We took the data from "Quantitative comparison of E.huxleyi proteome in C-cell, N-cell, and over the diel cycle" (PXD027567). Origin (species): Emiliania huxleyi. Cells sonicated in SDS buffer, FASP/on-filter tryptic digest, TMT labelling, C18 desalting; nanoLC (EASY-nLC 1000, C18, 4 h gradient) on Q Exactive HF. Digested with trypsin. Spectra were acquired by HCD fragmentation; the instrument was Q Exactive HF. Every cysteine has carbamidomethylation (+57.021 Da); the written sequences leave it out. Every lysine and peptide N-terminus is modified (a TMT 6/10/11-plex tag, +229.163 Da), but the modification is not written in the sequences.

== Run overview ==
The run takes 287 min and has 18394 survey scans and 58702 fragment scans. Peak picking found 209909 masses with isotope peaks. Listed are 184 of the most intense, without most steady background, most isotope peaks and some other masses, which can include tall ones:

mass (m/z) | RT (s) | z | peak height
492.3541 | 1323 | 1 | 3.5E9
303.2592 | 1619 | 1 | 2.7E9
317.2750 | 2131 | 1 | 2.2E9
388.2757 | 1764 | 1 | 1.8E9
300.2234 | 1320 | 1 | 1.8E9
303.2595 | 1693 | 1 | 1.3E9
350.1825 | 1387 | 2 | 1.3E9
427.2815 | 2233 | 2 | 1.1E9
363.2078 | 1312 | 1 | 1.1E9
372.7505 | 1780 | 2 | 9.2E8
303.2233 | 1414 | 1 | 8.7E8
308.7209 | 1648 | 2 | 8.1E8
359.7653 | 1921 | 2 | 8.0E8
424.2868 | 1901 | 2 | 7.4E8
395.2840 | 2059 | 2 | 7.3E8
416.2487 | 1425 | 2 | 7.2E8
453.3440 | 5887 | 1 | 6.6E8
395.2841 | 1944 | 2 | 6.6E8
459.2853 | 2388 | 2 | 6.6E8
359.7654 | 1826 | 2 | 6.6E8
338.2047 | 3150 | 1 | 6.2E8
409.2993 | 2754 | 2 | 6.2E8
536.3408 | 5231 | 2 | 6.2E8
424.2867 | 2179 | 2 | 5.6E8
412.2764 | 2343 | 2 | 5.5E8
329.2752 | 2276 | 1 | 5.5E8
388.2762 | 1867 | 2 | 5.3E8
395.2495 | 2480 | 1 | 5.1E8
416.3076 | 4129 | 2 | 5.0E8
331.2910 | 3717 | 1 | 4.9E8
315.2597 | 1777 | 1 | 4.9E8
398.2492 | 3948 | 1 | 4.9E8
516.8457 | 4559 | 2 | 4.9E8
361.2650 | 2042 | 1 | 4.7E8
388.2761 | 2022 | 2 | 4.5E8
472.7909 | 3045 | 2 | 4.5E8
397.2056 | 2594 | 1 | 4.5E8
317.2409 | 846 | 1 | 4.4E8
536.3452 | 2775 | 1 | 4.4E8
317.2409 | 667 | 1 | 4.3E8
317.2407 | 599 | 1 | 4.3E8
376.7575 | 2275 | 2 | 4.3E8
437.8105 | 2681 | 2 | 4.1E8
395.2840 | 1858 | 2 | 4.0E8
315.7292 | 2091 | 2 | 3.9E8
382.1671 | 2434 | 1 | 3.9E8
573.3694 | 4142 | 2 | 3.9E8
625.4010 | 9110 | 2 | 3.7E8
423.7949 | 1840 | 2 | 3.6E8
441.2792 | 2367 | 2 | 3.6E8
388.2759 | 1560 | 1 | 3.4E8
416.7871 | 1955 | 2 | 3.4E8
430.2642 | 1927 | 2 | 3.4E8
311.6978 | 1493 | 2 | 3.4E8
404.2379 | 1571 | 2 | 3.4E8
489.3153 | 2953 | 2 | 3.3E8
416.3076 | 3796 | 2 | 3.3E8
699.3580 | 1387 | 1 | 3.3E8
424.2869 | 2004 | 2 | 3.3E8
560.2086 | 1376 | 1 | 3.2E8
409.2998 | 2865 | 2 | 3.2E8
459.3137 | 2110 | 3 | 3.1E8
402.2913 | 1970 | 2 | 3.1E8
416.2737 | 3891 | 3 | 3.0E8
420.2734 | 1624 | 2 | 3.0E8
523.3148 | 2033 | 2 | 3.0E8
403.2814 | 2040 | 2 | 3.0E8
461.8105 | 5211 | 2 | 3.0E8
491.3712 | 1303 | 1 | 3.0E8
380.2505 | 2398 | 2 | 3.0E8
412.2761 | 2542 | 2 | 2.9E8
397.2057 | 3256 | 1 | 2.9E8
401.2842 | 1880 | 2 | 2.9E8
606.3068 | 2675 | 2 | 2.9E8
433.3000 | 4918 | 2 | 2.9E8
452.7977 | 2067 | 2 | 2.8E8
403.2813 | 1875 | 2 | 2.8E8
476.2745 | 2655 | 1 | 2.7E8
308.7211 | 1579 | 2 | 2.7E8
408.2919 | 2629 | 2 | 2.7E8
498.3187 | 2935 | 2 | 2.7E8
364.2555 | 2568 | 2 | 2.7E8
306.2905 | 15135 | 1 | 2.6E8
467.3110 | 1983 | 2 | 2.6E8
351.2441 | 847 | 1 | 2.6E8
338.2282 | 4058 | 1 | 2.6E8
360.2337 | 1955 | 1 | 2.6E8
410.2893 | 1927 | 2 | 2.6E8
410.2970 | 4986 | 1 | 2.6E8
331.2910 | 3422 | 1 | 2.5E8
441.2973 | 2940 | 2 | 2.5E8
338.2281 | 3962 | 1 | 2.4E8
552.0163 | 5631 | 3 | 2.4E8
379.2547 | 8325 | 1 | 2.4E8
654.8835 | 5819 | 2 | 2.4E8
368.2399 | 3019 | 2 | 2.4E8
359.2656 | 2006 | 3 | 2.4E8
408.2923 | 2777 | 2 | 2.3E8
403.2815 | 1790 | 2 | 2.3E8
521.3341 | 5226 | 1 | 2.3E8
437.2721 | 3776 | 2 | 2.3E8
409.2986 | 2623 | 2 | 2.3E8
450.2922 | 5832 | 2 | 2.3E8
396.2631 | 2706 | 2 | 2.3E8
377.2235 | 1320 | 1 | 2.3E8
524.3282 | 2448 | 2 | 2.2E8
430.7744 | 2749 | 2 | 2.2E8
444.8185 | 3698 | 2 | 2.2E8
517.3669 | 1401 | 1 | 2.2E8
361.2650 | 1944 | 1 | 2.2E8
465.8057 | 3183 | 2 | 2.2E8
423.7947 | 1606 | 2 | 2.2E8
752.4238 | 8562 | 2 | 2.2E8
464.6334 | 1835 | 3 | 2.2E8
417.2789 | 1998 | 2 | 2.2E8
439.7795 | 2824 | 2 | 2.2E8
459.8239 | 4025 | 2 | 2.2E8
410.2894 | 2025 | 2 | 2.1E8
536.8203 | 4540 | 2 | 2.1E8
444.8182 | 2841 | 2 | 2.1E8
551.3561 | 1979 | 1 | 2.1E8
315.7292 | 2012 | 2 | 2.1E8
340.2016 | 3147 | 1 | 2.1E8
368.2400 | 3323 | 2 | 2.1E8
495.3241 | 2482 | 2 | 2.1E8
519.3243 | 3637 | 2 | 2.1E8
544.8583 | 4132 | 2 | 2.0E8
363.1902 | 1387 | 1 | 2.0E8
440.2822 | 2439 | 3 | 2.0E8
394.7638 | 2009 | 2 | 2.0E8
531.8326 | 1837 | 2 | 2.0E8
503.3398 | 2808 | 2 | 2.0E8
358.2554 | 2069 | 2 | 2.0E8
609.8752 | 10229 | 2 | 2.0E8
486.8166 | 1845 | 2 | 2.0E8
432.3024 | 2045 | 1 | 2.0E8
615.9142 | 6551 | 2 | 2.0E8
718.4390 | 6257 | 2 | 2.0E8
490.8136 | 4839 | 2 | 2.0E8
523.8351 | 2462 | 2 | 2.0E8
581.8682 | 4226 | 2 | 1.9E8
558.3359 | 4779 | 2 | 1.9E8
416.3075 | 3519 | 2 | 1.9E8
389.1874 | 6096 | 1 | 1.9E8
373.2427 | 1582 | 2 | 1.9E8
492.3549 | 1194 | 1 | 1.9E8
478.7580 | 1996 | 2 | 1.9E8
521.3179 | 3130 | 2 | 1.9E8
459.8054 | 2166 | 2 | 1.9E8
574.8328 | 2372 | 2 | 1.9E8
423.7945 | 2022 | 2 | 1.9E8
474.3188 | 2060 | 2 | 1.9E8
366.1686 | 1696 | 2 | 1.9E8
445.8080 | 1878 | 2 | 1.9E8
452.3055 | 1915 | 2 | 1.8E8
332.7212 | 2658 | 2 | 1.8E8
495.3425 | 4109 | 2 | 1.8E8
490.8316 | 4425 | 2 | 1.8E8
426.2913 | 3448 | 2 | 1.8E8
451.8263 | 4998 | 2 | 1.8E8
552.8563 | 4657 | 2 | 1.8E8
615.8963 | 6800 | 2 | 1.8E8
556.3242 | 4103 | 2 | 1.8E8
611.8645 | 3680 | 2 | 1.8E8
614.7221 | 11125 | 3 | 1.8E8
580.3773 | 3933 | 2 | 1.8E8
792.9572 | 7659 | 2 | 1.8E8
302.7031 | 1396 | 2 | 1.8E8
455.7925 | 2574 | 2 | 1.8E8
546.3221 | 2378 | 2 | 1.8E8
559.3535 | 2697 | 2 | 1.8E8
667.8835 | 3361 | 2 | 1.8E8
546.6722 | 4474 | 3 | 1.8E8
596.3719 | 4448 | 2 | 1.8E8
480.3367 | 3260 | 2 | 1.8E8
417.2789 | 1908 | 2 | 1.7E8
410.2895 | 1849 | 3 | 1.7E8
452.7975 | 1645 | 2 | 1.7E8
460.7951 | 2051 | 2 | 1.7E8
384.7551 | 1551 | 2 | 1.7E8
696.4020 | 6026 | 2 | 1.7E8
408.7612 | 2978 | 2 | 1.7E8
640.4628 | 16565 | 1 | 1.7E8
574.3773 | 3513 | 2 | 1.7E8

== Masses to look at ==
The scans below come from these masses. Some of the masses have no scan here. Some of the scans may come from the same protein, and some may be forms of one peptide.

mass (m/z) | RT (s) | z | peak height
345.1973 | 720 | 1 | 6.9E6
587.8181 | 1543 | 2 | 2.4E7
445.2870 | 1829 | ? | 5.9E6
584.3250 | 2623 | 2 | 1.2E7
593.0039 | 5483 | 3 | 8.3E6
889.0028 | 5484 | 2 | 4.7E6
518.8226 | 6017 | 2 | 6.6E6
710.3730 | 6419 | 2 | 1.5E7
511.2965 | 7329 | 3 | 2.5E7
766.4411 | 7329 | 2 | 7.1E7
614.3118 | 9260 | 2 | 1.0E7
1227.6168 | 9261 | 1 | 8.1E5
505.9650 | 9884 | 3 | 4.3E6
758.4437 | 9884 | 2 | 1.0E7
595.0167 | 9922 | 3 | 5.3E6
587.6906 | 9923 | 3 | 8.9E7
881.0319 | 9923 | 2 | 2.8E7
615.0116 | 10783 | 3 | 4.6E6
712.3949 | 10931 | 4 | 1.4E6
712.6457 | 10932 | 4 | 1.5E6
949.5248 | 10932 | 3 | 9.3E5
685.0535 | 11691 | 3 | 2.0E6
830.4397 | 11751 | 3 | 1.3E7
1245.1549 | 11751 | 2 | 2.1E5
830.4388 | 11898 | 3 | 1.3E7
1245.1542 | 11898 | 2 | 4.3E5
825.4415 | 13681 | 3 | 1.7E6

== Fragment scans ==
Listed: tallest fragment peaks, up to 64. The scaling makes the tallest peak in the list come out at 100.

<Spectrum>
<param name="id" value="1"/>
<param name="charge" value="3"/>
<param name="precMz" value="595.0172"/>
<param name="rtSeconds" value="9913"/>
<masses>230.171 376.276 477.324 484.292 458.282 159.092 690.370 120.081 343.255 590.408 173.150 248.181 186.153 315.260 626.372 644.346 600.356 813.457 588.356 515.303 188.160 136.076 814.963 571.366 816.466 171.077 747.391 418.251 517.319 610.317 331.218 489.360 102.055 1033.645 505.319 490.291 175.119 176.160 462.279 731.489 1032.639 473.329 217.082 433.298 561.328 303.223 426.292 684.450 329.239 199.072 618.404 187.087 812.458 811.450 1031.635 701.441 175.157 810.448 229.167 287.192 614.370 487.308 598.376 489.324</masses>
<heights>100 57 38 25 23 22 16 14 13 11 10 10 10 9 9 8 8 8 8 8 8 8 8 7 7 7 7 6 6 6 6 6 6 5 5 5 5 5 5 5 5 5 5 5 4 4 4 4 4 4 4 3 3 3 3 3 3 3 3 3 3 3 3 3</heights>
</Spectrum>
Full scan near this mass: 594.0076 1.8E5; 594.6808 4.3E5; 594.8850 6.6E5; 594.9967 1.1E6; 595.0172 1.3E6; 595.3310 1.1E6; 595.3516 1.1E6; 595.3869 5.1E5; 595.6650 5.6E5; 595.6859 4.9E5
What it could be: none found

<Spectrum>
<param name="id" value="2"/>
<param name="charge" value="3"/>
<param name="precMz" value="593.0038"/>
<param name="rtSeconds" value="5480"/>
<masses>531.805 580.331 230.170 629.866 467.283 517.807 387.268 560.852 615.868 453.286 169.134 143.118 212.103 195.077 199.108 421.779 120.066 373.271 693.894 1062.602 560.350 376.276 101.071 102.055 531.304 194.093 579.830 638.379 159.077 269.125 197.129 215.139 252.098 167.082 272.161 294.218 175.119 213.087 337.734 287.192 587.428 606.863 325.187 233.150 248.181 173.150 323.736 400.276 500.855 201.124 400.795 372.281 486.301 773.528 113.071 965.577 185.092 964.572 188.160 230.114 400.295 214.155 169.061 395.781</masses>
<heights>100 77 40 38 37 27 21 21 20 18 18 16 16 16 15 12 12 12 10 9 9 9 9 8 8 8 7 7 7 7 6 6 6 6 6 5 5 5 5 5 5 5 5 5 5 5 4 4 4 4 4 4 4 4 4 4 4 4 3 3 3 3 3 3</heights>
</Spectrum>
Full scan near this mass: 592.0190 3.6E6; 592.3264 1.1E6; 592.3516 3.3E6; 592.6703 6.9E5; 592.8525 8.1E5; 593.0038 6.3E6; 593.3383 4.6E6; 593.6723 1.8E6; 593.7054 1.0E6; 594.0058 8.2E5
What it could be:
1) KSVCEPVQTGIT | 99%
Source protein: ATP synthase subunit alpha, chloroplastic (atpA, Q4G397)
Peaks accounted for: 101.071 is imm. Q; 102.055 is y_1-H2O; 120.066 is y_1; 159.077 is internal-TG; 169.134 is internal-PV-CO; 197.129 is internal-PV; 212.103 is internal-QT-H2O; 215.139 is y_2-H2O; 230.114 is internal-QT; 230.170 is whole tag; 233.150 is y_2; 272.161 is y_3-H2O; 294.218 is b_1++; 325.187 is internal-PVQ; 337.734 is b_2++; 387.268 is b_3++; 467.283 is b_4++; 531.805 is b_5++; 580.331 is b_6++; 587.428 is b_1; 629.866 is b_7++; 693.894 is b_8++; 773.528 is b_3; 1062.602 is b_5

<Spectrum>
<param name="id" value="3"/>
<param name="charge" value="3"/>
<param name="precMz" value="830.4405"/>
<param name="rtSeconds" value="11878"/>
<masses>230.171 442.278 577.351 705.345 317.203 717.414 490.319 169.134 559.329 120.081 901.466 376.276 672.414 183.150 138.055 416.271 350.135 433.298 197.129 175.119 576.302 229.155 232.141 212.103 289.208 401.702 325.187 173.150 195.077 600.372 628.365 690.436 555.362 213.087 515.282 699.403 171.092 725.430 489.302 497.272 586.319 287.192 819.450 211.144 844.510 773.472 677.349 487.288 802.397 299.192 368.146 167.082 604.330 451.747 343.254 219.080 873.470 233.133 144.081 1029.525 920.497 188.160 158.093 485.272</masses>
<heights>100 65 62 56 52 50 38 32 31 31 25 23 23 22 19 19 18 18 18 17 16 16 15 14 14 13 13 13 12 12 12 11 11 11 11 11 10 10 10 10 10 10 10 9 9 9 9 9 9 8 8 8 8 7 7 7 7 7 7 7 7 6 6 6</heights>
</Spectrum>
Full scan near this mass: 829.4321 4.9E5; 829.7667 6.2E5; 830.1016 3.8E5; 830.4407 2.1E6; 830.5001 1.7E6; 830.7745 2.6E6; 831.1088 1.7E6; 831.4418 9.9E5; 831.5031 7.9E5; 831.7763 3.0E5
What it could be:
1) SVCEPVQTGITAIDSM[Oxidation]IPIGR | 99%
Source protein: ATP synthase subunit alpha, chloroplastic (atpA, Q4G397)
Peaks accounted for: 158.093 is y_1-NH3; 175.119 is y_1; 230.171 is whole tag; 232.141 is y_2; 289.208 is a_1; 317.203 is b_1; 325.187 is internal-PVQ; 416.271 is b_2; 442.278 is y_4; 555.362 is y_5; 576.302 is b_3; 677.349 is a_4; 705.345 is b_4; 725.430 is y_7-CH4SO; 802.397 is b_5; 873.470 is a_6; 901.466 is b_6; 1029.525 is b_7

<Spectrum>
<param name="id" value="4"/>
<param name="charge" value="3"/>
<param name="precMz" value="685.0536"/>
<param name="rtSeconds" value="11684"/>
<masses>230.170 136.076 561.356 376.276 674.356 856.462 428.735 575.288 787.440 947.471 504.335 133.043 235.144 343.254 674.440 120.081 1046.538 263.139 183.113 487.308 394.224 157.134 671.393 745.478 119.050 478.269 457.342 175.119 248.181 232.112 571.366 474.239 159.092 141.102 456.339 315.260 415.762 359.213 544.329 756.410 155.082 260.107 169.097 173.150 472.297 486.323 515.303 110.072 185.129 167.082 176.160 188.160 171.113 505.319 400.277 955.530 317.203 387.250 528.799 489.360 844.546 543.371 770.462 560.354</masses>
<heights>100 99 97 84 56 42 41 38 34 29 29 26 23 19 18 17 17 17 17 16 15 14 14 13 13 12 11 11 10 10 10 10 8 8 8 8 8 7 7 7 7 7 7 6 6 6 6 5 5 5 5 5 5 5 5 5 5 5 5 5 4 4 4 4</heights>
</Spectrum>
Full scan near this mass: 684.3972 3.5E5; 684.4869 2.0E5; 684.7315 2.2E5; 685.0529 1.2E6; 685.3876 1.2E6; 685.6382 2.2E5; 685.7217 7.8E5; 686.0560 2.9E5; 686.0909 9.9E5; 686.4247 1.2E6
What it could be:
1) TEDVICVYVAIGQK | 99%
Source protein: ATP synthase subunit alpha, chloroplastic (atpA, Q4G397)
Peaks accounted for: 133.043 is imm. C(cam); 136.076 is imm. Y; 157.134 is internal-AI-CO; 171.113 is internal-VA; 185.129 is internal-AI; 230.170 is whole tag; 232.112 is internal-CV-CO; 235.144 is internal-VY-CO; 260.107 is internal-CV; 263.139 is internal-VY; 376.276 is y_1; 486.323 is y_2-H2O; 487.308 is y_2-NH3; 504.335 is y_2; 544.329 is y_3-NH3; 561.356 is y_3; 575.288 is b_3; 674.356 is b_4; 674.440 is y_4; 745.478 is y_5; 787.440 is b_5; 844.546 is y_6; 947.471 is b_6; 1046.538 is b_7

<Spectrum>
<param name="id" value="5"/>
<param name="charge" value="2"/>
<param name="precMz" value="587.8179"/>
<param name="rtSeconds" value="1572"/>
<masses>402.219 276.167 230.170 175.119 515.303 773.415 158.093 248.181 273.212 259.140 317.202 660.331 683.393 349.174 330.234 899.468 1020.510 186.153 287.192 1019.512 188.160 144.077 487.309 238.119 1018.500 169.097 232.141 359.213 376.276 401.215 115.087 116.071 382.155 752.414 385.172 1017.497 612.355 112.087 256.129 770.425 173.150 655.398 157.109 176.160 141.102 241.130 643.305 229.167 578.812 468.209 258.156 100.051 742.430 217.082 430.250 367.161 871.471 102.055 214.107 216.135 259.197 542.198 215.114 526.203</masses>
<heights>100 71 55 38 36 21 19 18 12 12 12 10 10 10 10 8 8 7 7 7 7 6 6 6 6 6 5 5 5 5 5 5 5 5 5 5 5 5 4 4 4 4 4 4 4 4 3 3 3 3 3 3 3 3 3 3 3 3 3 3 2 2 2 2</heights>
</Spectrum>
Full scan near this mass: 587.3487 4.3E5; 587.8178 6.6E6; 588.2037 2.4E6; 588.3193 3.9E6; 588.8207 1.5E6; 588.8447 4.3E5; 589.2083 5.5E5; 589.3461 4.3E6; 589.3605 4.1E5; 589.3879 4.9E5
What it could be:
1) GDIPASETR | 99%
Source protein: ATP synthase subunit alpha, chloroplastic (atpA, Q4G397)
Peaks accounted for: 102.055 is imm. E; 112.087 is imm. R-NH3; 141.102 is internal-PA-CO; 157.109 is y_1-H2O; 158.093 is y_1-NH3; 169.097 is internal-PA; 175.119 is y_1; 217.082 is internal-SE; 230.170 is whole tag; 238.119 is internal-PAS-H2O; 256.129 is internal-PAS; 258.156 is y_2-H2O; 259.140 is y_2-NH3; 259.197 is a_1; 276.167 is y_2; 287.192 is b_1; 385.172 is internal-PASE; 402.219 is b_2; 487.309 is a_3; 515.303 is b_3; 578.812 is prec-H2O++; 612.355 is b_4; 643.305 is y_6-NH3; 655.398 is a_5; 660.331 is y_6; 683.393 is b_5; 742.430 is a_6; 752.414 is b_6-H2O; 770.425 is b_6; 773.415 is y_7; 871.471 is a_7; 899.468 is b_7

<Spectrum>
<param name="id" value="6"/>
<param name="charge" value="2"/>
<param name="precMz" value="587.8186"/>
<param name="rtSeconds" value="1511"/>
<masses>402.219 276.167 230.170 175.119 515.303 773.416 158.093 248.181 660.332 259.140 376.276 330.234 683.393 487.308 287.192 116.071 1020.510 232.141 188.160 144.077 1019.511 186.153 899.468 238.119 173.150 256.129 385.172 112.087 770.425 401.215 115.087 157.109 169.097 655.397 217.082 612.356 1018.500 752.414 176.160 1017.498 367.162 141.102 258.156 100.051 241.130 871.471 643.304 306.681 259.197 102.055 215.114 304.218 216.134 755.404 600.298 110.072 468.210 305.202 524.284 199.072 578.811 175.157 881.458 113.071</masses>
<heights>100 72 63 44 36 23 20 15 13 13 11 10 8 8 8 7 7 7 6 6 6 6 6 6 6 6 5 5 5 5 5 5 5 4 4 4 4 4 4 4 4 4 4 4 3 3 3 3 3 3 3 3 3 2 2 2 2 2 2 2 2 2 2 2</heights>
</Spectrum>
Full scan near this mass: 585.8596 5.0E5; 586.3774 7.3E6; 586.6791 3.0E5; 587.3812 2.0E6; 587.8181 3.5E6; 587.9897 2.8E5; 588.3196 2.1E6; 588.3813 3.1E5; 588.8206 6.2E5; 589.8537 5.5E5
The same precursor as scan 5. Shared peaks include that scan's b_4, b_5, b_6, b_7, y_1, y_2, y_6 and y_7.
What it could be:
1) GDIPASETR | 99%
Source protein: ATP synthase subunit alpha, chloroplastic (atpA, Q4G397)
Peaks accounted for: 102.055 is imm. E; 112.087 is imm. R-NH3; 141.102 is internal-PA-CO; 157.109 is y_1-H2O; 158.093 is y_1-NH3; 169.097 is internal-PA; 175.119 is y_1; 199.072 is internal-SE-H2O; 217.082 is internal-SE; 230.170 is whole tag; 238.119 is internal-PAS-H2O; 256.129 is internal-PAS; 258.156 is y_2-H2O; 259.140 is y_2-NH3; 259.197 is a_1; 276.167 is y_2; 287.192 is b_1; 385.172 is internal-PASE; 402.219 is b_2; 487.308 is a_3; 515.303 is b_3; 578.811 is prec-H2O++; 612.356 is b_4; 643.304 is y_6-NH3; 655.397 is a_5; 660.332 is y_6; 683.393 is b_5; 752.414 is b_6-H2O; 755.404 is y_7-H2O; 770.425 is b_6; 773.416 is y_7; 871.471 is a_7; 881.458 is b_7-H2O; 899.468 is b_7

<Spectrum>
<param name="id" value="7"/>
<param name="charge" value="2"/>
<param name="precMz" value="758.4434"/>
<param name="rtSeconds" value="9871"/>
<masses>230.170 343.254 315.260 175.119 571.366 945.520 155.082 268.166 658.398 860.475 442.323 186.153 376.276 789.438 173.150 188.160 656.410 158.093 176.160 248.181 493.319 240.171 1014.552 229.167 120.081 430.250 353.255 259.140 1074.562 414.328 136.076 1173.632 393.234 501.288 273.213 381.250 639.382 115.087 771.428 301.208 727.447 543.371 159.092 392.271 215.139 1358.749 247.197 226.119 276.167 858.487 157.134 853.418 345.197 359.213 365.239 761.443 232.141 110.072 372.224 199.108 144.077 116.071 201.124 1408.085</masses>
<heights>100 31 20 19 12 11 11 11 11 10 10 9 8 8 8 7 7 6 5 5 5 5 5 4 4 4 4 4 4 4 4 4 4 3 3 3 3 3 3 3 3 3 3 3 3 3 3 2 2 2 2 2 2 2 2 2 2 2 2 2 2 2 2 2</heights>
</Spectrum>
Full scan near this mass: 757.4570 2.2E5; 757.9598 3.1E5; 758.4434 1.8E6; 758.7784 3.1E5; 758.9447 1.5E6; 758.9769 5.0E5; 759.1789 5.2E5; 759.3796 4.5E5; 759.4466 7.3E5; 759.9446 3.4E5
What it could be:
1) LVESMAPGIITR | 99%
Source protein: ATP synthase subunit alpha, chloroplastic (atpA, Q4G397)
Peaks accounted for: 155.082 is internal-PG; 158.093 is y_1-NH3; 175.119 is y_1; 215.139 is internal-IT; 226.119 is internal-APG; 230.170 is whole tag; 259.140 is y_2-NH3; 268.166 is internal-PGI; 276.167 is y_2; 315.260 is a_1; 343.254 is b_1; 372.224 is y_3-NH3; 381.250 is internal-PGII; 414.328 is a_2; 442.323 is b_2; 543.371 is a_3; 571.366 is b_3; 639.382 is y_6-NH3; 656.410 is y_6; 658.398 is b_4; 727.447 is y_7; 761.443 is a_5; 771.428 is b_5-H2O; 789.438 is b_5; 858.487 is y_8; 860.475 is b_6; 945.520 is y_9; 1014.552 is b_8; 1074.562 is y_10; 1173.632 is y_11

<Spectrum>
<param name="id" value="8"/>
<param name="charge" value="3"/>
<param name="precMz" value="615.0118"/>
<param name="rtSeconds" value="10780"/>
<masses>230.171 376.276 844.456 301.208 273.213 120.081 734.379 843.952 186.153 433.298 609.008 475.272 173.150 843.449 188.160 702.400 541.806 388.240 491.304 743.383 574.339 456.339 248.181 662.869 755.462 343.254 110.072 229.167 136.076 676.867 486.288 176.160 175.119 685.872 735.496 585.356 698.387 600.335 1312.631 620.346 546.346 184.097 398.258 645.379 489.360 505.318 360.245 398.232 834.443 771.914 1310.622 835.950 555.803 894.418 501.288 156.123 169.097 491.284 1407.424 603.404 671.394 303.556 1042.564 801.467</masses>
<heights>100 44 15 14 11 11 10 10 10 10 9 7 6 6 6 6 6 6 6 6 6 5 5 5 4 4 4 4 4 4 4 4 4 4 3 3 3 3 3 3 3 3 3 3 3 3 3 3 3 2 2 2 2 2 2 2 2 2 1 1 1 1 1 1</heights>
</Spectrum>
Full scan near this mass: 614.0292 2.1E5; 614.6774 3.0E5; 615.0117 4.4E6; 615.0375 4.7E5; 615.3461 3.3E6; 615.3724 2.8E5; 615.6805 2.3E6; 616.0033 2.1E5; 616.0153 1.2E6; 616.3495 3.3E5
What it could be:
1) ASSVAGVVSTLEDK with a sodium ion in place of a proton (+21.982 Da); the site is not settled | 90%
Source protein: ATP synthase subunit alpha, chloroplastic (atpA, Q4G397)
Peaks accounted for: 230.171 is whole tag; 273.213 is a_1; 301.208 is b_1; 360.245 is a_2; 376.276 is y_1; 388.240 is b_2; 475.272 is b_3; 491.304 is y_2; 546.346 is a_4; 574.339 is b_4; 609.008 is prec-H2O+++; 645.379 is b_5; 702.400 is b_6; 771.914 is y_13++; 801.467 is b_7; 1042.564 is y_7

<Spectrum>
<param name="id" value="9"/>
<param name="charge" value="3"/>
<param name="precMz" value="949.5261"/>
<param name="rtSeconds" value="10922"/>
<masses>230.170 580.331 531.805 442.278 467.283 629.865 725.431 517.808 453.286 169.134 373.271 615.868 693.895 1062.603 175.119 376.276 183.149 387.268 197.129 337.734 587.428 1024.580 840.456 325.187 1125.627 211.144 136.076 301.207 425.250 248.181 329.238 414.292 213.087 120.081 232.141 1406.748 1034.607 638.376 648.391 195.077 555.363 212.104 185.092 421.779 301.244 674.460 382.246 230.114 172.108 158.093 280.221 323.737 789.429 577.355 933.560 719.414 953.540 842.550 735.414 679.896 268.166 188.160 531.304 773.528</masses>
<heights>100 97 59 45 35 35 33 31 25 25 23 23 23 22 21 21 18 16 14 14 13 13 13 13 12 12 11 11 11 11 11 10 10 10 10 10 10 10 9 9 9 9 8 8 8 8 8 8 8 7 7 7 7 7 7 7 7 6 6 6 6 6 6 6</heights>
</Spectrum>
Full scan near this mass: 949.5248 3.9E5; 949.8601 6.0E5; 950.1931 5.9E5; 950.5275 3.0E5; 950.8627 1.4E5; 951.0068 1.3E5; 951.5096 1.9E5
Relative to scan 3, this peptide measures about 357.26 Da heavier. The peaks in common include scan 3's y_1, y_2, y_4 and y_5. Shifted by that mass: scan 3's b_1 to 674.460 (b_2 here), b_2 to 773.528 (b_3 here), b_3 to 933.560 (b_4 here), b_4 to 1062.603 (b_5 here).
What it could be:
1) KSVCEPVQTGITAIDSM[Oxidation]IPIGR | 99%
Source protein: ATP synthase subunit alpha, chloroplastic (atpA, Q4G397)
Peaks accounted for: 158.093 is y_1-NH3; 169.134 is internal-PV-CO; 175.119 is y_1; 183.149 is internal-IP-CO; 197.129 is internal-PV; 211.144 is internal-IP; 212.104 is internal-QT-H2O; 230.114 is internal-QT; 230.170 is whole tag; 232.141 is y_2; 268.166 is internal-PIG; 325.187 is internal-PVQ; 337.734 is b_2++; 387.268 is b_3++; 425.250 is y_4-NH3; 442.278 is y_4; 467.283 is b_4++; 531.805 is b_5++; 555.363 is y_5; 580.331 is b_6++; 587.428 is b_1; 629.865 is b_7++; 674.460 is b_2; 693.895 is b_8++; 725.431 is y_7-CH4SO; 735.414 is b_9-H2O++; 773.528 is b_3; 789.429 is y_7; 840.456 is y_8-CH4SO; 933.560 is b_4; 953.540 is y_9-CH4SO; 1024.580 is y_10-CH4SO; 1034.607 is a_5; 1062.603 is b_5; 1125.627 is y_11-CH4SO

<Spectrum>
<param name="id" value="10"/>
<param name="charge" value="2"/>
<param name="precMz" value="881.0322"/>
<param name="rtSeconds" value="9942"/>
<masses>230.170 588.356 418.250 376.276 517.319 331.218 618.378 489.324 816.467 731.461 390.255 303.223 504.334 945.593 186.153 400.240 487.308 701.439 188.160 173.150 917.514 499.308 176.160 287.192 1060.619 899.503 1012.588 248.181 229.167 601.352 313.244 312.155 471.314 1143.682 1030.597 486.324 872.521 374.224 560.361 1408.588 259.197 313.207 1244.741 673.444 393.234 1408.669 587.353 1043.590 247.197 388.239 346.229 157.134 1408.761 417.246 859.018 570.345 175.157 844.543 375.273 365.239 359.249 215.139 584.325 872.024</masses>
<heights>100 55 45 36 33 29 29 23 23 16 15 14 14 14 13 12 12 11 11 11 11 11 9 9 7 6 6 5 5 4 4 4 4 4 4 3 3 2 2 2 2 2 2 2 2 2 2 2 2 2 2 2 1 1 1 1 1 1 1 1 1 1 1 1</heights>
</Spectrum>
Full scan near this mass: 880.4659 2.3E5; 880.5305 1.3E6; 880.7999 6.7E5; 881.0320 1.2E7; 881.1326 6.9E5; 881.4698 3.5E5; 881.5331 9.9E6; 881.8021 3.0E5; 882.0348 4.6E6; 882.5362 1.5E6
What it could be:
1) TSVAIDTIINQK | 99%
Source protein: ATP synthase subunit alpha, chloroplastic (atpA, Q4G397)
Peaks accounted for: 215.139 is internal-TI; 230.170 is whole tag; 303.223 is a_1; 331.218 is b_1; 359.249 is y_1-NH3; 376.276 is y_1; 390.255 is a_2; 400.240 is b_2-H2O; 418.250 is b_2; 486.324 is y_2-H2O; 487.308 is y_2-NH3; 489.324 is a_3; 499.308 is b_3-H2O; 504.334 is y_2; 517.319 is b_3; 560.361 is a_4; 570.345 is b_4-H2O; 587.353 is y_8++; 588.356 is b_4; 601.352 is y_3-NH3; 618.378 is y_3; 673.444 is a_5; 701.439 is b_5; 731.461 is y_4; 816.467 is b_6; 844.543 is y_5; 872.024 is prec-H2O++; 872.521 is prec-NH3++; 899.503 is b_7-H2O; 917.514 is b_7; 945.593 is y_6; 1012.588 is b_8-H2O; 1030.597 is b_8; 1043.590 is y_7-NH3; 1060.619 is y_7; 1143.682 is b_9; 1244.741 is y_9

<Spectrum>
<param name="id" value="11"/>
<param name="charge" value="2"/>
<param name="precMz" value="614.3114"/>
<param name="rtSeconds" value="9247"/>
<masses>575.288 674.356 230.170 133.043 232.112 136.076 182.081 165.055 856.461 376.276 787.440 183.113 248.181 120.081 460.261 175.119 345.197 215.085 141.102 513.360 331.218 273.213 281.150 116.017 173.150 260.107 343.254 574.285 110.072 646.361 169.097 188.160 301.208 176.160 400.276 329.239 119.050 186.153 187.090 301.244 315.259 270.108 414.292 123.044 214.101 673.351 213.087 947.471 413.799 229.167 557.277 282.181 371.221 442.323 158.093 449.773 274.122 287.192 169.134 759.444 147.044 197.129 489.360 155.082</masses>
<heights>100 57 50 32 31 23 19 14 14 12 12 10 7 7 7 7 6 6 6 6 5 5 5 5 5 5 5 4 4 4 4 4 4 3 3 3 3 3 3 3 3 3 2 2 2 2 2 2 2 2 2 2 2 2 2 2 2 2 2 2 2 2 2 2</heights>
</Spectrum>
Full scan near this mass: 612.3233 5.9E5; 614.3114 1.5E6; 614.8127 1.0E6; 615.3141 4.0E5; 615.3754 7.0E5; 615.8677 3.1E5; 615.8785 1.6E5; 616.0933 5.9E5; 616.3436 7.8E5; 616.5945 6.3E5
Relative to scan 4, the neutral mass is about 825.53 Da lighter. The peaks in common include scan 4's b_3, b_4, b_5 and b_6.
What it could be:
1) TEDVICVY | 99%
Source protein: ATP synthase subunit alpha, chloroplastic (atpA, Q4G397)
Peaks accounted for: 133.043 is imm. C(cam); 136.076 is imm. Y; 182.081 is y_1; 230.170 is whole tag; 232.112 is internal-CV-CO; 260.107 is internal-CV; 274.122 is internal-IC; 281.150 is y_2; 331.218 is b_1; 460.261 is b_2; 557.277 is b_3-H2O; 575.288 is b_3; 646.361 is a_4; 674.356 is b_4; 759.444 is a_5; 787.440 is b_5; 947.471 is b_6

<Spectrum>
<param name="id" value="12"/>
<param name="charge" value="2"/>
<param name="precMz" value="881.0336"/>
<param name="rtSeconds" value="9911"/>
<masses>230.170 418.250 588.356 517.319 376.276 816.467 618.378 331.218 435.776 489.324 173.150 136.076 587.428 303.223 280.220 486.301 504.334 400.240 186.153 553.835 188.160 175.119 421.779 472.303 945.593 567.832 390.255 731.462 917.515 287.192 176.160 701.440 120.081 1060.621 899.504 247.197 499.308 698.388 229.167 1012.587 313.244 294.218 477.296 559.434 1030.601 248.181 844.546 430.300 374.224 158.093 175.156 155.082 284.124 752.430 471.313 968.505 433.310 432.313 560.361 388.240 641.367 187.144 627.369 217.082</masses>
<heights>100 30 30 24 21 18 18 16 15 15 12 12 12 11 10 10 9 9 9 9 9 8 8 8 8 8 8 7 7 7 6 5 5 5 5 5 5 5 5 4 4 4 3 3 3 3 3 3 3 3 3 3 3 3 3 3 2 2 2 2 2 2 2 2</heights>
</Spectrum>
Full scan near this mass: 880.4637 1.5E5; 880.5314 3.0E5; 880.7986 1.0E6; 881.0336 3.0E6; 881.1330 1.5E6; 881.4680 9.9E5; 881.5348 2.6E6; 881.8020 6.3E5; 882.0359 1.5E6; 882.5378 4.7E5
Same precursor as scan 10. Recurring here: scan 10's b_8, y_1, y_2, y_3, y_4, y_5, y_6 and y_7.
What it could be:
1) TSVAIDTIINQK | 99%
Source protein: ATP synthase subunit alpha, chloroplastic (atpA, Q4G397)
Peaks accounted for: 217.082 is internal-DT; 230.170 is whole tag; 303.223 is a_1; 331.218 is b_1; 376.276 is y_1; 390.255 is a_2; 400.240 is b_2-H2O; 418.250 is b_2; 489.324 is a_3; 499.308 is b_3-H2O; 504.334 is y_2; 517.319 is b_3; 560.361 is a_4; 588.356 is b_4; 618.378 is y_3; 701.440 is b_5; 731.462 is y_4; 816.467 is b_6; 844.546 is y_5; 899.504 is b_7-H2O; 917.515 is b_7; 945.593 is y_6; 1012.587 is b_8-H2O; 1030.601 is b_8; 1060.621 is y_7

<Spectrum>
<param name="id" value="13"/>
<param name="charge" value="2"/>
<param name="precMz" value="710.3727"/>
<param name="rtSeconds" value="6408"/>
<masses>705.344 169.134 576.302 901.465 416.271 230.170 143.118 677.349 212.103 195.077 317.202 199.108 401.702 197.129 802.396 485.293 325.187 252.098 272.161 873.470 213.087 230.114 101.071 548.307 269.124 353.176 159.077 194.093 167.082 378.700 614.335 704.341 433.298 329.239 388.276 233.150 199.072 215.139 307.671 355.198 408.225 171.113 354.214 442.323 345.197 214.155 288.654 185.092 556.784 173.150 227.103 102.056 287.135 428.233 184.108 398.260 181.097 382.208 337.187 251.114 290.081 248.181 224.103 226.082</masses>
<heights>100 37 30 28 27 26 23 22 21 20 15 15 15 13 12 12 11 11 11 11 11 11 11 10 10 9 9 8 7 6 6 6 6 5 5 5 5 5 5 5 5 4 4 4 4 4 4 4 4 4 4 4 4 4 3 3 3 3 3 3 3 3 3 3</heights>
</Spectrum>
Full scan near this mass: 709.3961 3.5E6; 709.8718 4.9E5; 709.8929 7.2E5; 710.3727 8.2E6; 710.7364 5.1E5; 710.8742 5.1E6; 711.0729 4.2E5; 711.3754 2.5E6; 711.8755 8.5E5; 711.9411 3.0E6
Against scan 2, this peptide measures about 357.26 Da lighter. Recurring here: scan 2's y_2. Shifted by that mass: scan 2's b_3 to 416.271 (b_2 here), b_5 to 705.344 (b_4 here).
What it could be:
1) SVCEPVQTGIT | 99%
Source protein: ATP synthase subunit alpha, chloroplastic (atpA, Q4G397)
Peaks accounted for: 101.071 is imm. Q; 102.056 is y_1-H2O; 215.139 is y_2-H2O; 230.170 is whole tag; 233.150 is y_2; 269.124 is internal-QTG-H2O; 272.161 is y_3-H2O; 287.135 is internal-QTG; 317.202 is b_1; 325.187 is internal-PVQ; 388.276 is a_2; 398.260 is b_2-H2O; 416.271 is b_2; 548.307 is a_3; 576.302 is b_3; 677.349 is a_4; 705.344 is b_4; 802.396 is b_5; 873.470 is a_6; 901.465 is b_6

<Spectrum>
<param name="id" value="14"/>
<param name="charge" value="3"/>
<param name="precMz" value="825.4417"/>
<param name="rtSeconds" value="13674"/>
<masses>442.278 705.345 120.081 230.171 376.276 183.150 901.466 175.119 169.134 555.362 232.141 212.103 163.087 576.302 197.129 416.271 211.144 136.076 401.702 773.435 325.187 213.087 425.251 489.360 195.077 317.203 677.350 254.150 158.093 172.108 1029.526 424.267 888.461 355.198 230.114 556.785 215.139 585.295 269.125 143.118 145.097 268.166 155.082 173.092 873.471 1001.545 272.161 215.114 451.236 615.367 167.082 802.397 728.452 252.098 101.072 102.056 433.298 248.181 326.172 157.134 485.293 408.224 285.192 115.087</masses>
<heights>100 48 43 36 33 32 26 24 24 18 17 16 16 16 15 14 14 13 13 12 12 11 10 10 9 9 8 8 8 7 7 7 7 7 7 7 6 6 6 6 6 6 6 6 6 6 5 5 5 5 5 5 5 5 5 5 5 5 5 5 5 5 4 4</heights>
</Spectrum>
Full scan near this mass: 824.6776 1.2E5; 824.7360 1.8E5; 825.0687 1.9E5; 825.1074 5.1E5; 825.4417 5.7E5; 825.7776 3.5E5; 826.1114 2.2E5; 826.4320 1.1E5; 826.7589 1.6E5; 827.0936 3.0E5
What it could be:
1) SVCEPVQTGITAIDSMIPIGR isolated at M+1 | 99%
Source protein: ATP synthase subunit alpha, chloroplastic (atpA, Q4G397)
Peaks accounted for: 101.072 is imm. Q; 102.056 is imm. E; 145.097 is internal-TA-CO; 155.082 is internal-TA-H2O; 158.093 is y_1-NH3; 169.134 is internal-PV-CO; 173.092 is internal-TA; 175.119 is y_1; 183.150 is internal-IP-CO; 197.129 is internal-PV; 211.144 is internal-IP; 212.103 is internal-QT-H2O; 215.114 is y_2-NH3; 215.139 is internal-IT; 230.114 is internal-QT; 230.171 is whole tag; 232.141 is y_2; 254.150 is internal-TGI-H2O; 268.166 is internal-PIG; 272.161 is internal-TGI; 317.203 is b_1; 325.187 is internal-PVQ; 326.172 is internal-EPV; 416.271 is b_2; 424.267 is y_4-H2O; 425.251 is y_4-NH3; 442.278 is y_4; 555.362 is y_5; 576.302 is b_3; 677.350 is a_4; 705.345 is b_4; 773.435 is y_7; 802.397 is b_5; 873.471 is a_6; 888.461 is y_8; 901.466 is b_6; 1001.545 is y_9; 1029.526 is b_7

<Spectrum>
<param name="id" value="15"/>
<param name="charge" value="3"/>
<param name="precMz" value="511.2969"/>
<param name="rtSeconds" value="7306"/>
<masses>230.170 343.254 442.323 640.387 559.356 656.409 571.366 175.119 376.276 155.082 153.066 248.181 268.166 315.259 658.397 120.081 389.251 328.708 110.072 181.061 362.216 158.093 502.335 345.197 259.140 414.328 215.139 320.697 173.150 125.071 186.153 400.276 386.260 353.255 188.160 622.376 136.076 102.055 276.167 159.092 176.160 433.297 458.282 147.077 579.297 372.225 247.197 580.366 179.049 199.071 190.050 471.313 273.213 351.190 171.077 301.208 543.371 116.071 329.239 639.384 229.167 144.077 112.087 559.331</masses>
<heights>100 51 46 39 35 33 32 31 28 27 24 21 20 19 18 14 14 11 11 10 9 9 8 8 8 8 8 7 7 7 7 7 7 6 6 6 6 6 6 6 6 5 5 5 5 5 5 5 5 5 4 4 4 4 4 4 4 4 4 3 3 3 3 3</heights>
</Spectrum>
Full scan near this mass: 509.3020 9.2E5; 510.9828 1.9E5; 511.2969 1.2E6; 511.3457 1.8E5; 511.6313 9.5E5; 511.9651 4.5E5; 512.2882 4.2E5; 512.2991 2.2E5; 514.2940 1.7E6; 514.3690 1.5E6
Against scan 7, the neutral mass is about 16.00 Da heavier. The peaks in common include that scan's b_1, b_2, b_3, b_4, y_1, y_2 and y_6.
What it could be:
1) LVESM[Oxidation]APGIITR | 99%
Source protein: ATP synthase subunit alpha, chloroplastic (atpA, Q4G397)
Peaks accounted for: 102.055 is imm. E; 112.087 is imm. R-NH3; 155.082 is internal-PG; 158.093 is y_1-NH3; 175.119 is y_1; 215.139 is internal-IT; 230.170 is whole tag; 259.140 is y_2-NH3; 268.166 is internal-PGI; 276.167 is y_2; 315.259 is a_1; 328.708 is y_6++; 343.254 is b_1; 372.225 is y_3-NH3; 389.251 is y_3; 414.328 is a_2; 442.323 is b_2; 502.335 is y_4; 543.371 is a_3; 559.356 is y_5; 571.366 is b_3; 639.384 is y_6-NH3; 640.387 is b_4-H2O; 656.409 is y_6; 658.397 is b_4

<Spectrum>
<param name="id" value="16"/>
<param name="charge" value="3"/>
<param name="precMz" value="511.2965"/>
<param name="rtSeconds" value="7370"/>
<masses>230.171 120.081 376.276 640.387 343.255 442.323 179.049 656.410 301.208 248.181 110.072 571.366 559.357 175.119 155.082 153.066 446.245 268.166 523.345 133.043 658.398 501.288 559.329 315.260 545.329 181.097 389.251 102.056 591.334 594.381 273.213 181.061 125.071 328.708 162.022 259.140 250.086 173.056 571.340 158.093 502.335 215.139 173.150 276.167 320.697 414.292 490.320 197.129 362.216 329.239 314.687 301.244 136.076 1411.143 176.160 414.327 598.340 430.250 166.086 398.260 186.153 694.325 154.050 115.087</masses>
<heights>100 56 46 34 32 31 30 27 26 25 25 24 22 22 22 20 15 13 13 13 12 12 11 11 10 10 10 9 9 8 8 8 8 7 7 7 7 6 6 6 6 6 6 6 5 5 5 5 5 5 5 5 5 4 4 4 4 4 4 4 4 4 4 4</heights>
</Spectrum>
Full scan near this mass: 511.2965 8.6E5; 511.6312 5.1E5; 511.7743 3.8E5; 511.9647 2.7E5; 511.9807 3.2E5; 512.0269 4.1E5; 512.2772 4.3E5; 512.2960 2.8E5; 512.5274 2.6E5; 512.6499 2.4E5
The same precursor as scan 15. Recurring here: scan 15's b_4, y_1, y_2, y_3, y_4, y_5, y_6 and y_6++.
What it could be:
1) LVESM[Oxidation]APGIITR | 99%
Source protein: ATP synthase subunit alpha, chloroplastic (atpA, Q4G397)
Peaks accounted for: 102.056 is imm. E; 158.093 is y_1-NH3; 175.119 is y_1; 230.171 is whole tag; 259.140 is y_2-NH3; 268.166 is internal-PGI; 276.167 is y_2; 315.260 is a_1; 328.708 is y_6++; 343.255 is b_1; 389.251 is y_3; 414.327 is a_2; 442.323 is b_2; 502.335 is y_4; 559.357 is y_5; 571.366 is b_3; 640.387 is b_4-H2O; 656.410 is y_6; 658.398 is b_4

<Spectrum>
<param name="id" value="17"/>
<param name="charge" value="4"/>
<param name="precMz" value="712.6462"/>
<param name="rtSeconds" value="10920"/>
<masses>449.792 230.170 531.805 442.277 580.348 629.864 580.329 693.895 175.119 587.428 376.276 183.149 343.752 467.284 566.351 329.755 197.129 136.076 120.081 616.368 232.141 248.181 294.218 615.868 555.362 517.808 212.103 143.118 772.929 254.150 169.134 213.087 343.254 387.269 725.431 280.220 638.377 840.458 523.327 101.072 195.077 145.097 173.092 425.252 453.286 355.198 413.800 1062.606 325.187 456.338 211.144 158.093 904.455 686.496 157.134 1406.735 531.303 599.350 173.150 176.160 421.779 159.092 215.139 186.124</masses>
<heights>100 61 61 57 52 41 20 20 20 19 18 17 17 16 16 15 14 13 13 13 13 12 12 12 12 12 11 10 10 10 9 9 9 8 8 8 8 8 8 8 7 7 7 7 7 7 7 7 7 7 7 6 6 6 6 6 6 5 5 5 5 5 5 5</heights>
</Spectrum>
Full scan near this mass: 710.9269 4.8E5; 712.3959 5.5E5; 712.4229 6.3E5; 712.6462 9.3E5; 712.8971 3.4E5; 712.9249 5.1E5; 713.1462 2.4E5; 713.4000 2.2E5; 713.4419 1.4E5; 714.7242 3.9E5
What it could be:
1) KSVCEPVQTGITAIDSM[Oxidation]IPIGR isolated at M+1 | 95%
Source protein: ATP synthase subunit alpha, chloroplastic (atpA, Q4G397)
Peaks accounted for: 101.072 is imm. Q; 158.093 is y_1-NH3; 175.119 is y_1; 230.170 is whole tag; 232.141 is y_2; 294.218 is b_1++; 325.187 is internal-PVQ; 387.269 is b_3++; 425.252 is y_4-NH3; 442.277 is y_4; 467.284 is b_4++; 531.805 is b_5++; 555.362 is y_5; 580.329 is b_6++; 587.428 is b_1; 629.864 is b_7++; 693.895 is b_8++; 725.431 is y_7-CH4SO; 772.929 is b_10++; 840.458 is y_8-CH4SO; 904.455 is y_8; 1062.606 is b_5

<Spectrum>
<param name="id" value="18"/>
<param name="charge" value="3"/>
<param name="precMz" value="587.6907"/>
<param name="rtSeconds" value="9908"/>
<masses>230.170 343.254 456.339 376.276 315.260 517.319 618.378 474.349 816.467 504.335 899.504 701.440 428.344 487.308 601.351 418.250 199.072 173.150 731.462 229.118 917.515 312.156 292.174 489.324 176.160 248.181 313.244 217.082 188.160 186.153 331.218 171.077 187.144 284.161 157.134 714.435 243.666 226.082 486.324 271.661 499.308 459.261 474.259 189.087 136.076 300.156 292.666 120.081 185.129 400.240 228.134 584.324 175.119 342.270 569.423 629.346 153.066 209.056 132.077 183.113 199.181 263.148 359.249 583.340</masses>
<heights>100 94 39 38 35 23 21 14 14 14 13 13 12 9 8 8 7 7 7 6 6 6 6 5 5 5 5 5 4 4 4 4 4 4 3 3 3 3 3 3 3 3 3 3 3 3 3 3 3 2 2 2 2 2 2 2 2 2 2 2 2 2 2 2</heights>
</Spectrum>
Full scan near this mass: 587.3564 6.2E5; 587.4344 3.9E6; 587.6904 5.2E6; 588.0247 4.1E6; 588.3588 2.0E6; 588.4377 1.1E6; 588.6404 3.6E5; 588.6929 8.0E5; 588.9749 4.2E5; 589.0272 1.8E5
Same neutral mass as scan 10, at another charge. The peaks in common include scan 10's b_3, b_5, b_6, b_7, y_1, y_2, y_3 and y_4.
What it could be:
1) TSVAIDTIINQK | 99%
Source protein: ATP synthase subunit alpha, chloroplastic (atpA, Q4G397)
Peaks accounted for: 230.170 is whole tag; 300.156 is internal-AID; 331.218 is b_1; 359.249 is y_1-NH3; 376.276 is y_1; 400.240 is b_2-H2O; 418.250 is b_2; 486.324 is y_2-H2O; 487.308 is y_2-NH3; 489.324 is a_3; 499.308 is b_3-H2O; 504.335 is y_2; 517.319 is b_3; 601.351 is y_3-NH3; 618.378 is y_3; 701.440 is b_5; 714.435 is y_4-NH3; 731.462 is y_4; 816.467 is b_6; 899.504 is b_7-H2O; 917.515 is b_7

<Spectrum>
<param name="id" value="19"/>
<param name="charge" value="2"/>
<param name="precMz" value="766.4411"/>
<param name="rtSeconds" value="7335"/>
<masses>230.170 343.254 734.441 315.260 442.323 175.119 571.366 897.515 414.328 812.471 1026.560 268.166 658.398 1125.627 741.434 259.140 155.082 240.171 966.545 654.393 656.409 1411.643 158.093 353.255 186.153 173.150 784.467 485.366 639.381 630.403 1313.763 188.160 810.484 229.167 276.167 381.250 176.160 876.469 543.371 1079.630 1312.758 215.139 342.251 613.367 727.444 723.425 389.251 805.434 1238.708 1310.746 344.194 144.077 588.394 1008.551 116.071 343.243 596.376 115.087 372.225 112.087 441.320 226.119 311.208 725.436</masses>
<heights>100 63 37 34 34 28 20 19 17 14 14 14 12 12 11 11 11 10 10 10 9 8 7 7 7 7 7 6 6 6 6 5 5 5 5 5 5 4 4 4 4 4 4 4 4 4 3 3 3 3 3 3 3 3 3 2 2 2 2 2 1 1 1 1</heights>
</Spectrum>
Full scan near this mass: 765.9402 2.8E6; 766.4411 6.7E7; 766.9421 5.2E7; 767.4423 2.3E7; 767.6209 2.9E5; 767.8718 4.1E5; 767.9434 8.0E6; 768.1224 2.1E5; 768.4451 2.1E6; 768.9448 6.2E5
Same neutral mass as scan 16, at another charge. Shared peaks include scan 16's b_1, b_2, b_3, b_4, y_1, y_2, y_3 and y_6.
What it could be:
1) LVESM[Oxidation]APGIITR | 99%
Source protein: ATP synthase subunit alpha, chloroplastic (atpA, Q4G397)
Peaks accounted for: 112.087 is imm. R-NH3; 155.082 is internal-PG; 158.093 is y_1-NH3; 175.119 is y_1; 215.139 is internal-IT; 226.119 is internal-APG; 230.170 is whole tag; 259.140 is y_2-NH3; 268.166 is internal-PGI; 276.167 is y_2; 315.260 is a_1; 343.254 is b_1; 372.225 is y_3-NH3; 381.250 is internal-PGII; 389.251 is y_3; 414.328 is a_2; 442.323 is b_2; 543.371 is a_3; 571.366 is b_3; 630.403 is a_4; 639.381 is y_6-NH3; 656.409 is y_6; 658.398 is b_4; 727.444 is y_7; 734.441 is prec-CH4SO++; 741.434 is b_5-CH4SO; 805.434 is b_5; 810.484 is y_8-CH4SO; 812.471 is b_6-CH4SO; 876.469 is b_6; 897.515 is y_9-CH4SO; 966.545 is b_8-CH4SO; 1026.560 is y_10-CH4SO; 1079.630 is b_9-CH4SO; 1125.627 is b_9-H2O; 1238.708 is b_10-H2O

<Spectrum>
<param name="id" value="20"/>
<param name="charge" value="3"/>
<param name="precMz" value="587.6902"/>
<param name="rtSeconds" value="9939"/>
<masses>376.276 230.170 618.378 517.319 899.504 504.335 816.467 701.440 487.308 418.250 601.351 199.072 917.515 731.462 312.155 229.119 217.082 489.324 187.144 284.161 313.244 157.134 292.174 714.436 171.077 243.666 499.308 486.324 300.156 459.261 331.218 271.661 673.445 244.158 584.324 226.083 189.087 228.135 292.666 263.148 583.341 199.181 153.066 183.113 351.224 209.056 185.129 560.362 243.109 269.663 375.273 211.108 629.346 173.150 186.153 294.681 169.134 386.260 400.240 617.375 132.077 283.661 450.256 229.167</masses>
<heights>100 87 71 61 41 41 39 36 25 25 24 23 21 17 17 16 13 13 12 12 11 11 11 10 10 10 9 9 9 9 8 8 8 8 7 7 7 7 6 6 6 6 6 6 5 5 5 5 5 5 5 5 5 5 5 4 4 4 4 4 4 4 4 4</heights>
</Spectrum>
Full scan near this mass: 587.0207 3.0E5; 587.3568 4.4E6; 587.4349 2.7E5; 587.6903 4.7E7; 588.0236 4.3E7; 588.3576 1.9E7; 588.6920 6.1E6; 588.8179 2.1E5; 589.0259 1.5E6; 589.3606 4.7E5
Same neutral mass as scan 10, at another charge and at about the same time. Recurring here: that scan's b_3, b_5, b_6, b_7, y_1, y_2, y_3 and y_4.
What it could be:
1) TSVAIDTIINQK | 99%
Source protein: ATP synthase subunit alpha, chloroplastic (atpA, Q4G397)
Peaks accounted for: 157.134 is internal-AI-CO; 185.129 is internal-AI; 189.087 is internal-DT-CO; 199.072 is internal-DT-H2O; 217.082 is internal-DT; 228.135 is internal-IN; 229.119 is internal-ID; 230.170 is whole tag; 243.109 is internal-NQ; 244.158 is y_2-NH3++; 300.156 is internal-AID; 331.218 is b_1; 376.276 is y_1; 400.240 is b_2-H2O; 418.250 is b_2; 486.324 is y_2-H2O; 487.308 is y_2-NH3; 489.324 is a_3; 499.308 is b_3-H2O; 504.335 is y_2; 517.319 is b_3; 601.351 is y_3-NH3; 618.378 is y_3; 673.445 is a_5; 701.440 is b_5; 714.436 is y_4-NH3; 731.462 is y_4; 816.467 is b_6; 899.504 is b_7-H2O; 917.515 is b_7

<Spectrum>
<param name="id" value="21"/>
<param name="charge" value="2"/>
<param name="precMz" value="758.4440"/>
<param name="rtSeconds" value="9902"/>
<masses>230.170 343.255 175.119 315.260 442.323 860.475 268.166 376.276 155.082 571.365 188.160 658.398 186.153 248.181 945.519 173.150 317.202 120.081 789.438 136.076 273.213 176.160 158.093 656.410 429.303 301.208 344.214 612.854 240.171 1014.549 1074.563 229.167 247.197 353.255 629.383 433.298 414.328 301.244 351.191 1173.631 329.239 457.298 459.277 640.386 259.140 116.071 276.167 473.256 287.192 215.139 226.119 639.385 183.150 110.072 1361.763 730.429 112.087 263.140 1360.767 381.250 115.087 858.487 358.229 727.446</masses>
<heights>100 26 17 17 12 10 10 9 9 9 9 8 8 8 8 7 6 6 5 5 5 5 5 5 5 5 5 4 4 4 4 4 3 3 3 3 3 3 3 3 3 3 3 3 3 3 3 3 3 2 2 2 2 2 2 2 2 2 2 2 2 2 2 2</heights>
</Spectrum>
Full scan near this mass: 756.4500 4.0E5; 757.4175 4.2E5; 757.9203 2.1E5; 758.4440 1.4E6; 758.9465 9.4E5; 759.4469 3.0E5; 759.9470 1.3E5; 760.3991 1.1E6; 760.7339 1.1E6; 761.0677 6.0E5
The same precursor as scan 7. Recurring here: that scan's y_1, y_2, y_6, y_7, y_8, y_9, y_10 and y_11.
What it could be:
1) LVESMAPGIITR | 99%
Source protein: ATP synthase subunit alpha, chloroplastic (atpA, Q4G397)
Peaks accounted for: 112.087 is imm. R-NH3; 158.093 is y_1-NH3; 175.119 is y_1; 226.119 is internal-APG; 230.170 is whole tag; 259.140 is y_2-NH3; 268.166 is internal-PGI; 276.167 is y_2; 315.260 is a_1; 343.255 is b_1; 381.250 is internal-PGII; 414.328 is a_2; 442.323 is b_2; 571.365 is b_3; 639.385 is y_6-NH3; 640.386 is b_4-H2O; 656.410 is y_6; 658.398 is b_4; 727.446 is y_7; 789.438 is b_5; 858.487 is y_8; 860.475 is b_6; 945.519 is y_9; 1014.549 is b_8; 1074.563 is y_10; 1173.631 is y_11

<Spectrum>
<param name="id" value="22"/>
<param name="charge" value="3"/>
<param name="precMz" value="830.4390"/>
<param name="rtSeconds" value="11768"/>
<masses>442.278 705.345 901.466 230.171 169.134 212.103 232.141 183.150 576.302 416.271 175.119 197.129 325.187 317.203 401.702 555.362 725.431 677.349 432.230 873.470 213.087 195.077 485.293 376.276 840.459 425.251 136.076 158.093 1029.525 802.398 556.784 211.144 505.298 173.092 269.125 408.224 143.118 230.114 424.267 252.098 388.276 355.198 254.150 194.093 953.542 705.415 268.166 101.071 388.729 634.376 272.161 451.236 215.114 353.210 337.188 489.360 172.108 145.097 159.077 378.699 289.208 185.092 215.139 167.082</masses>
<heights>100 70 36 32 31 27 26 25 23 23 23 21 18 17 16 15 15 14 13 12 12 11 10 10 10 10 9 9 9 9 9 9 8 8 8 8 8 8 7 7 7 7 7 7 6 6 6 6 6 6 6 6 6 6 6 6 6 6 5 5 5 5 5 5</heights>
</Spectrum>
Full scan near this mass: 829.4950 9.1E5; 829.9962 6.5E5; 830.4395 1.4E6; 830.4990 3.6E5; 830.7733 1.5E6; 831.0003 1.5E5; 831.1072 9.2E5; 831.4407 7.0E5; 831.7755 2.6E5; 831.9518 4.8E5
The same precursor as scan 3, but 2 min earlier. Shared peaks include that scan's b_4, b_5, b_6, b_7, y_1, y_2, y_4 and y_5.
What it could be:
1) SVCEPVQTGITAIDSM[Oxidation]IPIGR | 99%
Source protein: ATP synthase subunit alpha, chloroplastic (atpA, Q4G397)
Peaks accounted for: 101.071 is imm. Q; 145.097 is internal-TA-CO; 158.093 is y_1-NH3; 159.077 is internal-TG; 169.134 is internal-PV-CO; 173.092 is internal-TA; 175.119 is y_1; 183.150 is internal-IP-CO; 197.129 is internal-PV; 211.144 is internal-IP; 212.103 is internal-QT-H2O; 215.114 is y_2-NH3; 215.139 is internal-IT; 230.114 is internal-QT; 230.171 is whole tag; 232.141 is y_2; 254.150 is internal-TGI-H2O; 268.166 is internal-PIG; 272.161 is internal-TGI; 289.208 is a_1; 317.203 is b_1; 325.187 is internal-PVQ; 388.276 is a_2; 416.271 is b_2; 424.267 is y_4-H2O; 425.251 is y_4-NH3; 442.278 is y_4; 555.362 is y_5; 576.302 is b_3; 677.349 is a_4; 705.345 is b_4; 725.431 is y_7-CH4SO; 802.398 is b_5; 840.459 is y_8-CH4SO; 873.470 is a_6; 901.466 is b_6; 953.542 is y_9-CH4SO; 1029.525 is b_7

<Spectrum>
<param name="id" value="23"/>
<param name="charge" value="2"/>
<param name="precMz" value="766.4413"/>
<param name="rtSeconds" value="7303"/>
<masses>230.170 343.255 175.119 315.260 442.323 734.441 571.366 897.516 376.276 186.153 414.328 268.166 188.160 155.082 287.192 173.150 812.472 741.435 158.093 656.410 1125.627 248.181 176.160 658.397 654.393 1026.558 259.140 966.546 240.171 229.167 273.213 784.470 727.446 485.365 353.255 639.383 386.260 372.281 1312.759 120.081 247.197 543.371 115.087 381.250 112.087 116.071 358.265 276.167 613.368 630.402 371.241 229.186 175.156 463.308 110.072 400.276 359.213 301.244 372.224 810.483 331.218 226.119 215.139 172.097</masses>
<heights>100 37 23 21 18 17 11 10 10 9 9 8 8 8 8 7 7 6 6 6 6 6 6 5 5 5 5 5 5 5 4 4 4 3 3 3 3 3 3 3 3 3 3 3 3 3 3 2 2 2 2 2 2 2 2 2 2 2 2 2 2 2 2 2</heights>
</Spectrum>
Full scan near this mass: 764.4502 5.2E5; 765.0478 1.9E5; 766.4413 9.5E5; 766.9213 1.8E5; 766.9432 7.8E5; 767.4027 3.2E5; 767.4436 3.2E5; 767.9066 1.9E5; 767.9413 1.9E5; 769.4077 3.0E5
Same neutral mass as scan 16, in a different charge state. The peaks in common include scan 16's b_1, b_2, b_3, b_4, y_1, y_2 and y_6.
What it could be:
1) LVESM[Oxidation]APGIITR | 99%
Source protein: ATP synthase subunit alpha, chloroplastic (atpA, Q4G397)
Peaks accounted for: 112.087 is imm. R-NH3; 158.093 is y_1-NH3; 175.119 is y_1; 226.119 is internal-APG; 230.170 is whole tag; 259.140 is y_2-NH3; 268.166 is internal-PGI; 276.167 is y_2; 315.260 is a_1; 343.255 is b_1; 371.241 is y_3-H2O; 372.224 is y_3-NH3; 381.250 is internal-PGII; 414.328 is a_2; 442.323 is b_2; 543.371 is a_3; 571.366 is b_3; 630.402 is a_4; 639.383 is y_6-NH3; 656.410 is y_6; 658.397 is b_4; 727.446 is y_7; 734.441 is prec-CH4SO++; 741.435 is b_5-CH4SO; 810.483 is y_8-CH4SO; 812.472 is b_6-CH4SO; 897.516 is y_9-CH4SO; 966.546 is b_8-CH4SO; 1026.558 is y_10-CH4SO; 1125.627 is b_9-H2O

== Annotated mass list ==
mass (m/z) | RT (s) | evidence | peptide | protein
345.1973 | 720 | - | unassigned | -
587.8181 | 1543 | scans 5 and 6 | GDIPASETR | atpA
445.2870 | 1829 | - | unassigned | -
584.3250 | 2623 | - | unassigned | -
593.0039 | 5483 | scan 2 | KSVCEPVQTGIT | atpA
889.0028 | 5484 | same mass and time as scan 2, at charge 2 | KSVCEPVQTGIT | atpA
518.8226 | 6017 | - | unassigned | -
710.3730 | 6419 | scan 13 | SVCEPVQTGIT | atpA
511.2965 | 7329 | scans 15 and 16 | LVESM[Oxidation]APGIITR | atpA
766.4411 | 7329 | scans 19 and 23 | LVESM[Oxidation]APGIITR | atpA
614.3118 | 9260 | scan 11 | TEDVICVY | atpA
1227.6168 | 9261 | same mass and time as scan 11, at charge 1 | TEDVICVY | atpA
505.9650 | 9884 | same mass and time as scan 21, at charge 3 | LVESMAPGIITR | atpA
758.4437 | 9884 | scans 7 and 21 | LVESMAPGIITR | atpA
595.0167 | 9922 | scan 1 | unassigned | -
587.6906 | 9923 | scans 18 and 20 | TSVAIDTIINQK | atpA
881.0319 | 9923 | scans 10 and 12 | TSVAIDTIINQK | atpA
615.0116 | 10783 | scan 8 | ASSVAGVVSTLEDK, carrying a sodium ion in place of a proton (+21.982 Da) at an undetermined site | atpA
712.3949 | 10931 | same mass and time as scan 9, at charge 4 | KSVCEPVQTGITAIDSM[Oxidation]IPIGR | atpA
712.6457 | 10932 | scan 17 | KSVCEPVQTGITAIDSM[Oxidation]IPIGR isolated at M+1 | atpA
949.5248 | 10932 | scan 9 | KSVCEPVQTGITAIDSM[Oxidation]IPIGR | atpA
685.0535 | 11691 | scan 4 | TEDVICVYVAIGQK | atpA
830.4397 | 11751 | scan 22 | SVCEPVQTGITAIDSM[Oxidation]IPIGR | atpA
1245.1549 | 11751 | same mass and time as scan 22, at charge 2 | SVCEPVQTGITAIDSM[Oxidation]IPIGR | atpA
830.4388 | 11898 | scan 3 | SVCEPVQTGITAIDSM[Oxidation]IPIGR | atpA
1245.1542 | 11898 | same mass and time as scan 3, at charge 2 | SVCEPVQTGITAIDSM[Oxidation]IPIGR | atpA
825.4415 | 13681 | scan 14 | SVCEPVQTGITAIDSMIPIGR isolated at M+1 | atpA

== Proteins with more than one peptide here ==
- Scans 2, 3, 4, 5, 6, 7, 8, 9, 10, 11, 12, 13, 14, 15, 16, 17, 18, 19, 20, 21, 22 and 23: 10 peptides of ATP synthase subunit alpha, chloroplastic (atpA, Q4G397). These scans cover residues 120-162 and 177-216 of its 499 residues.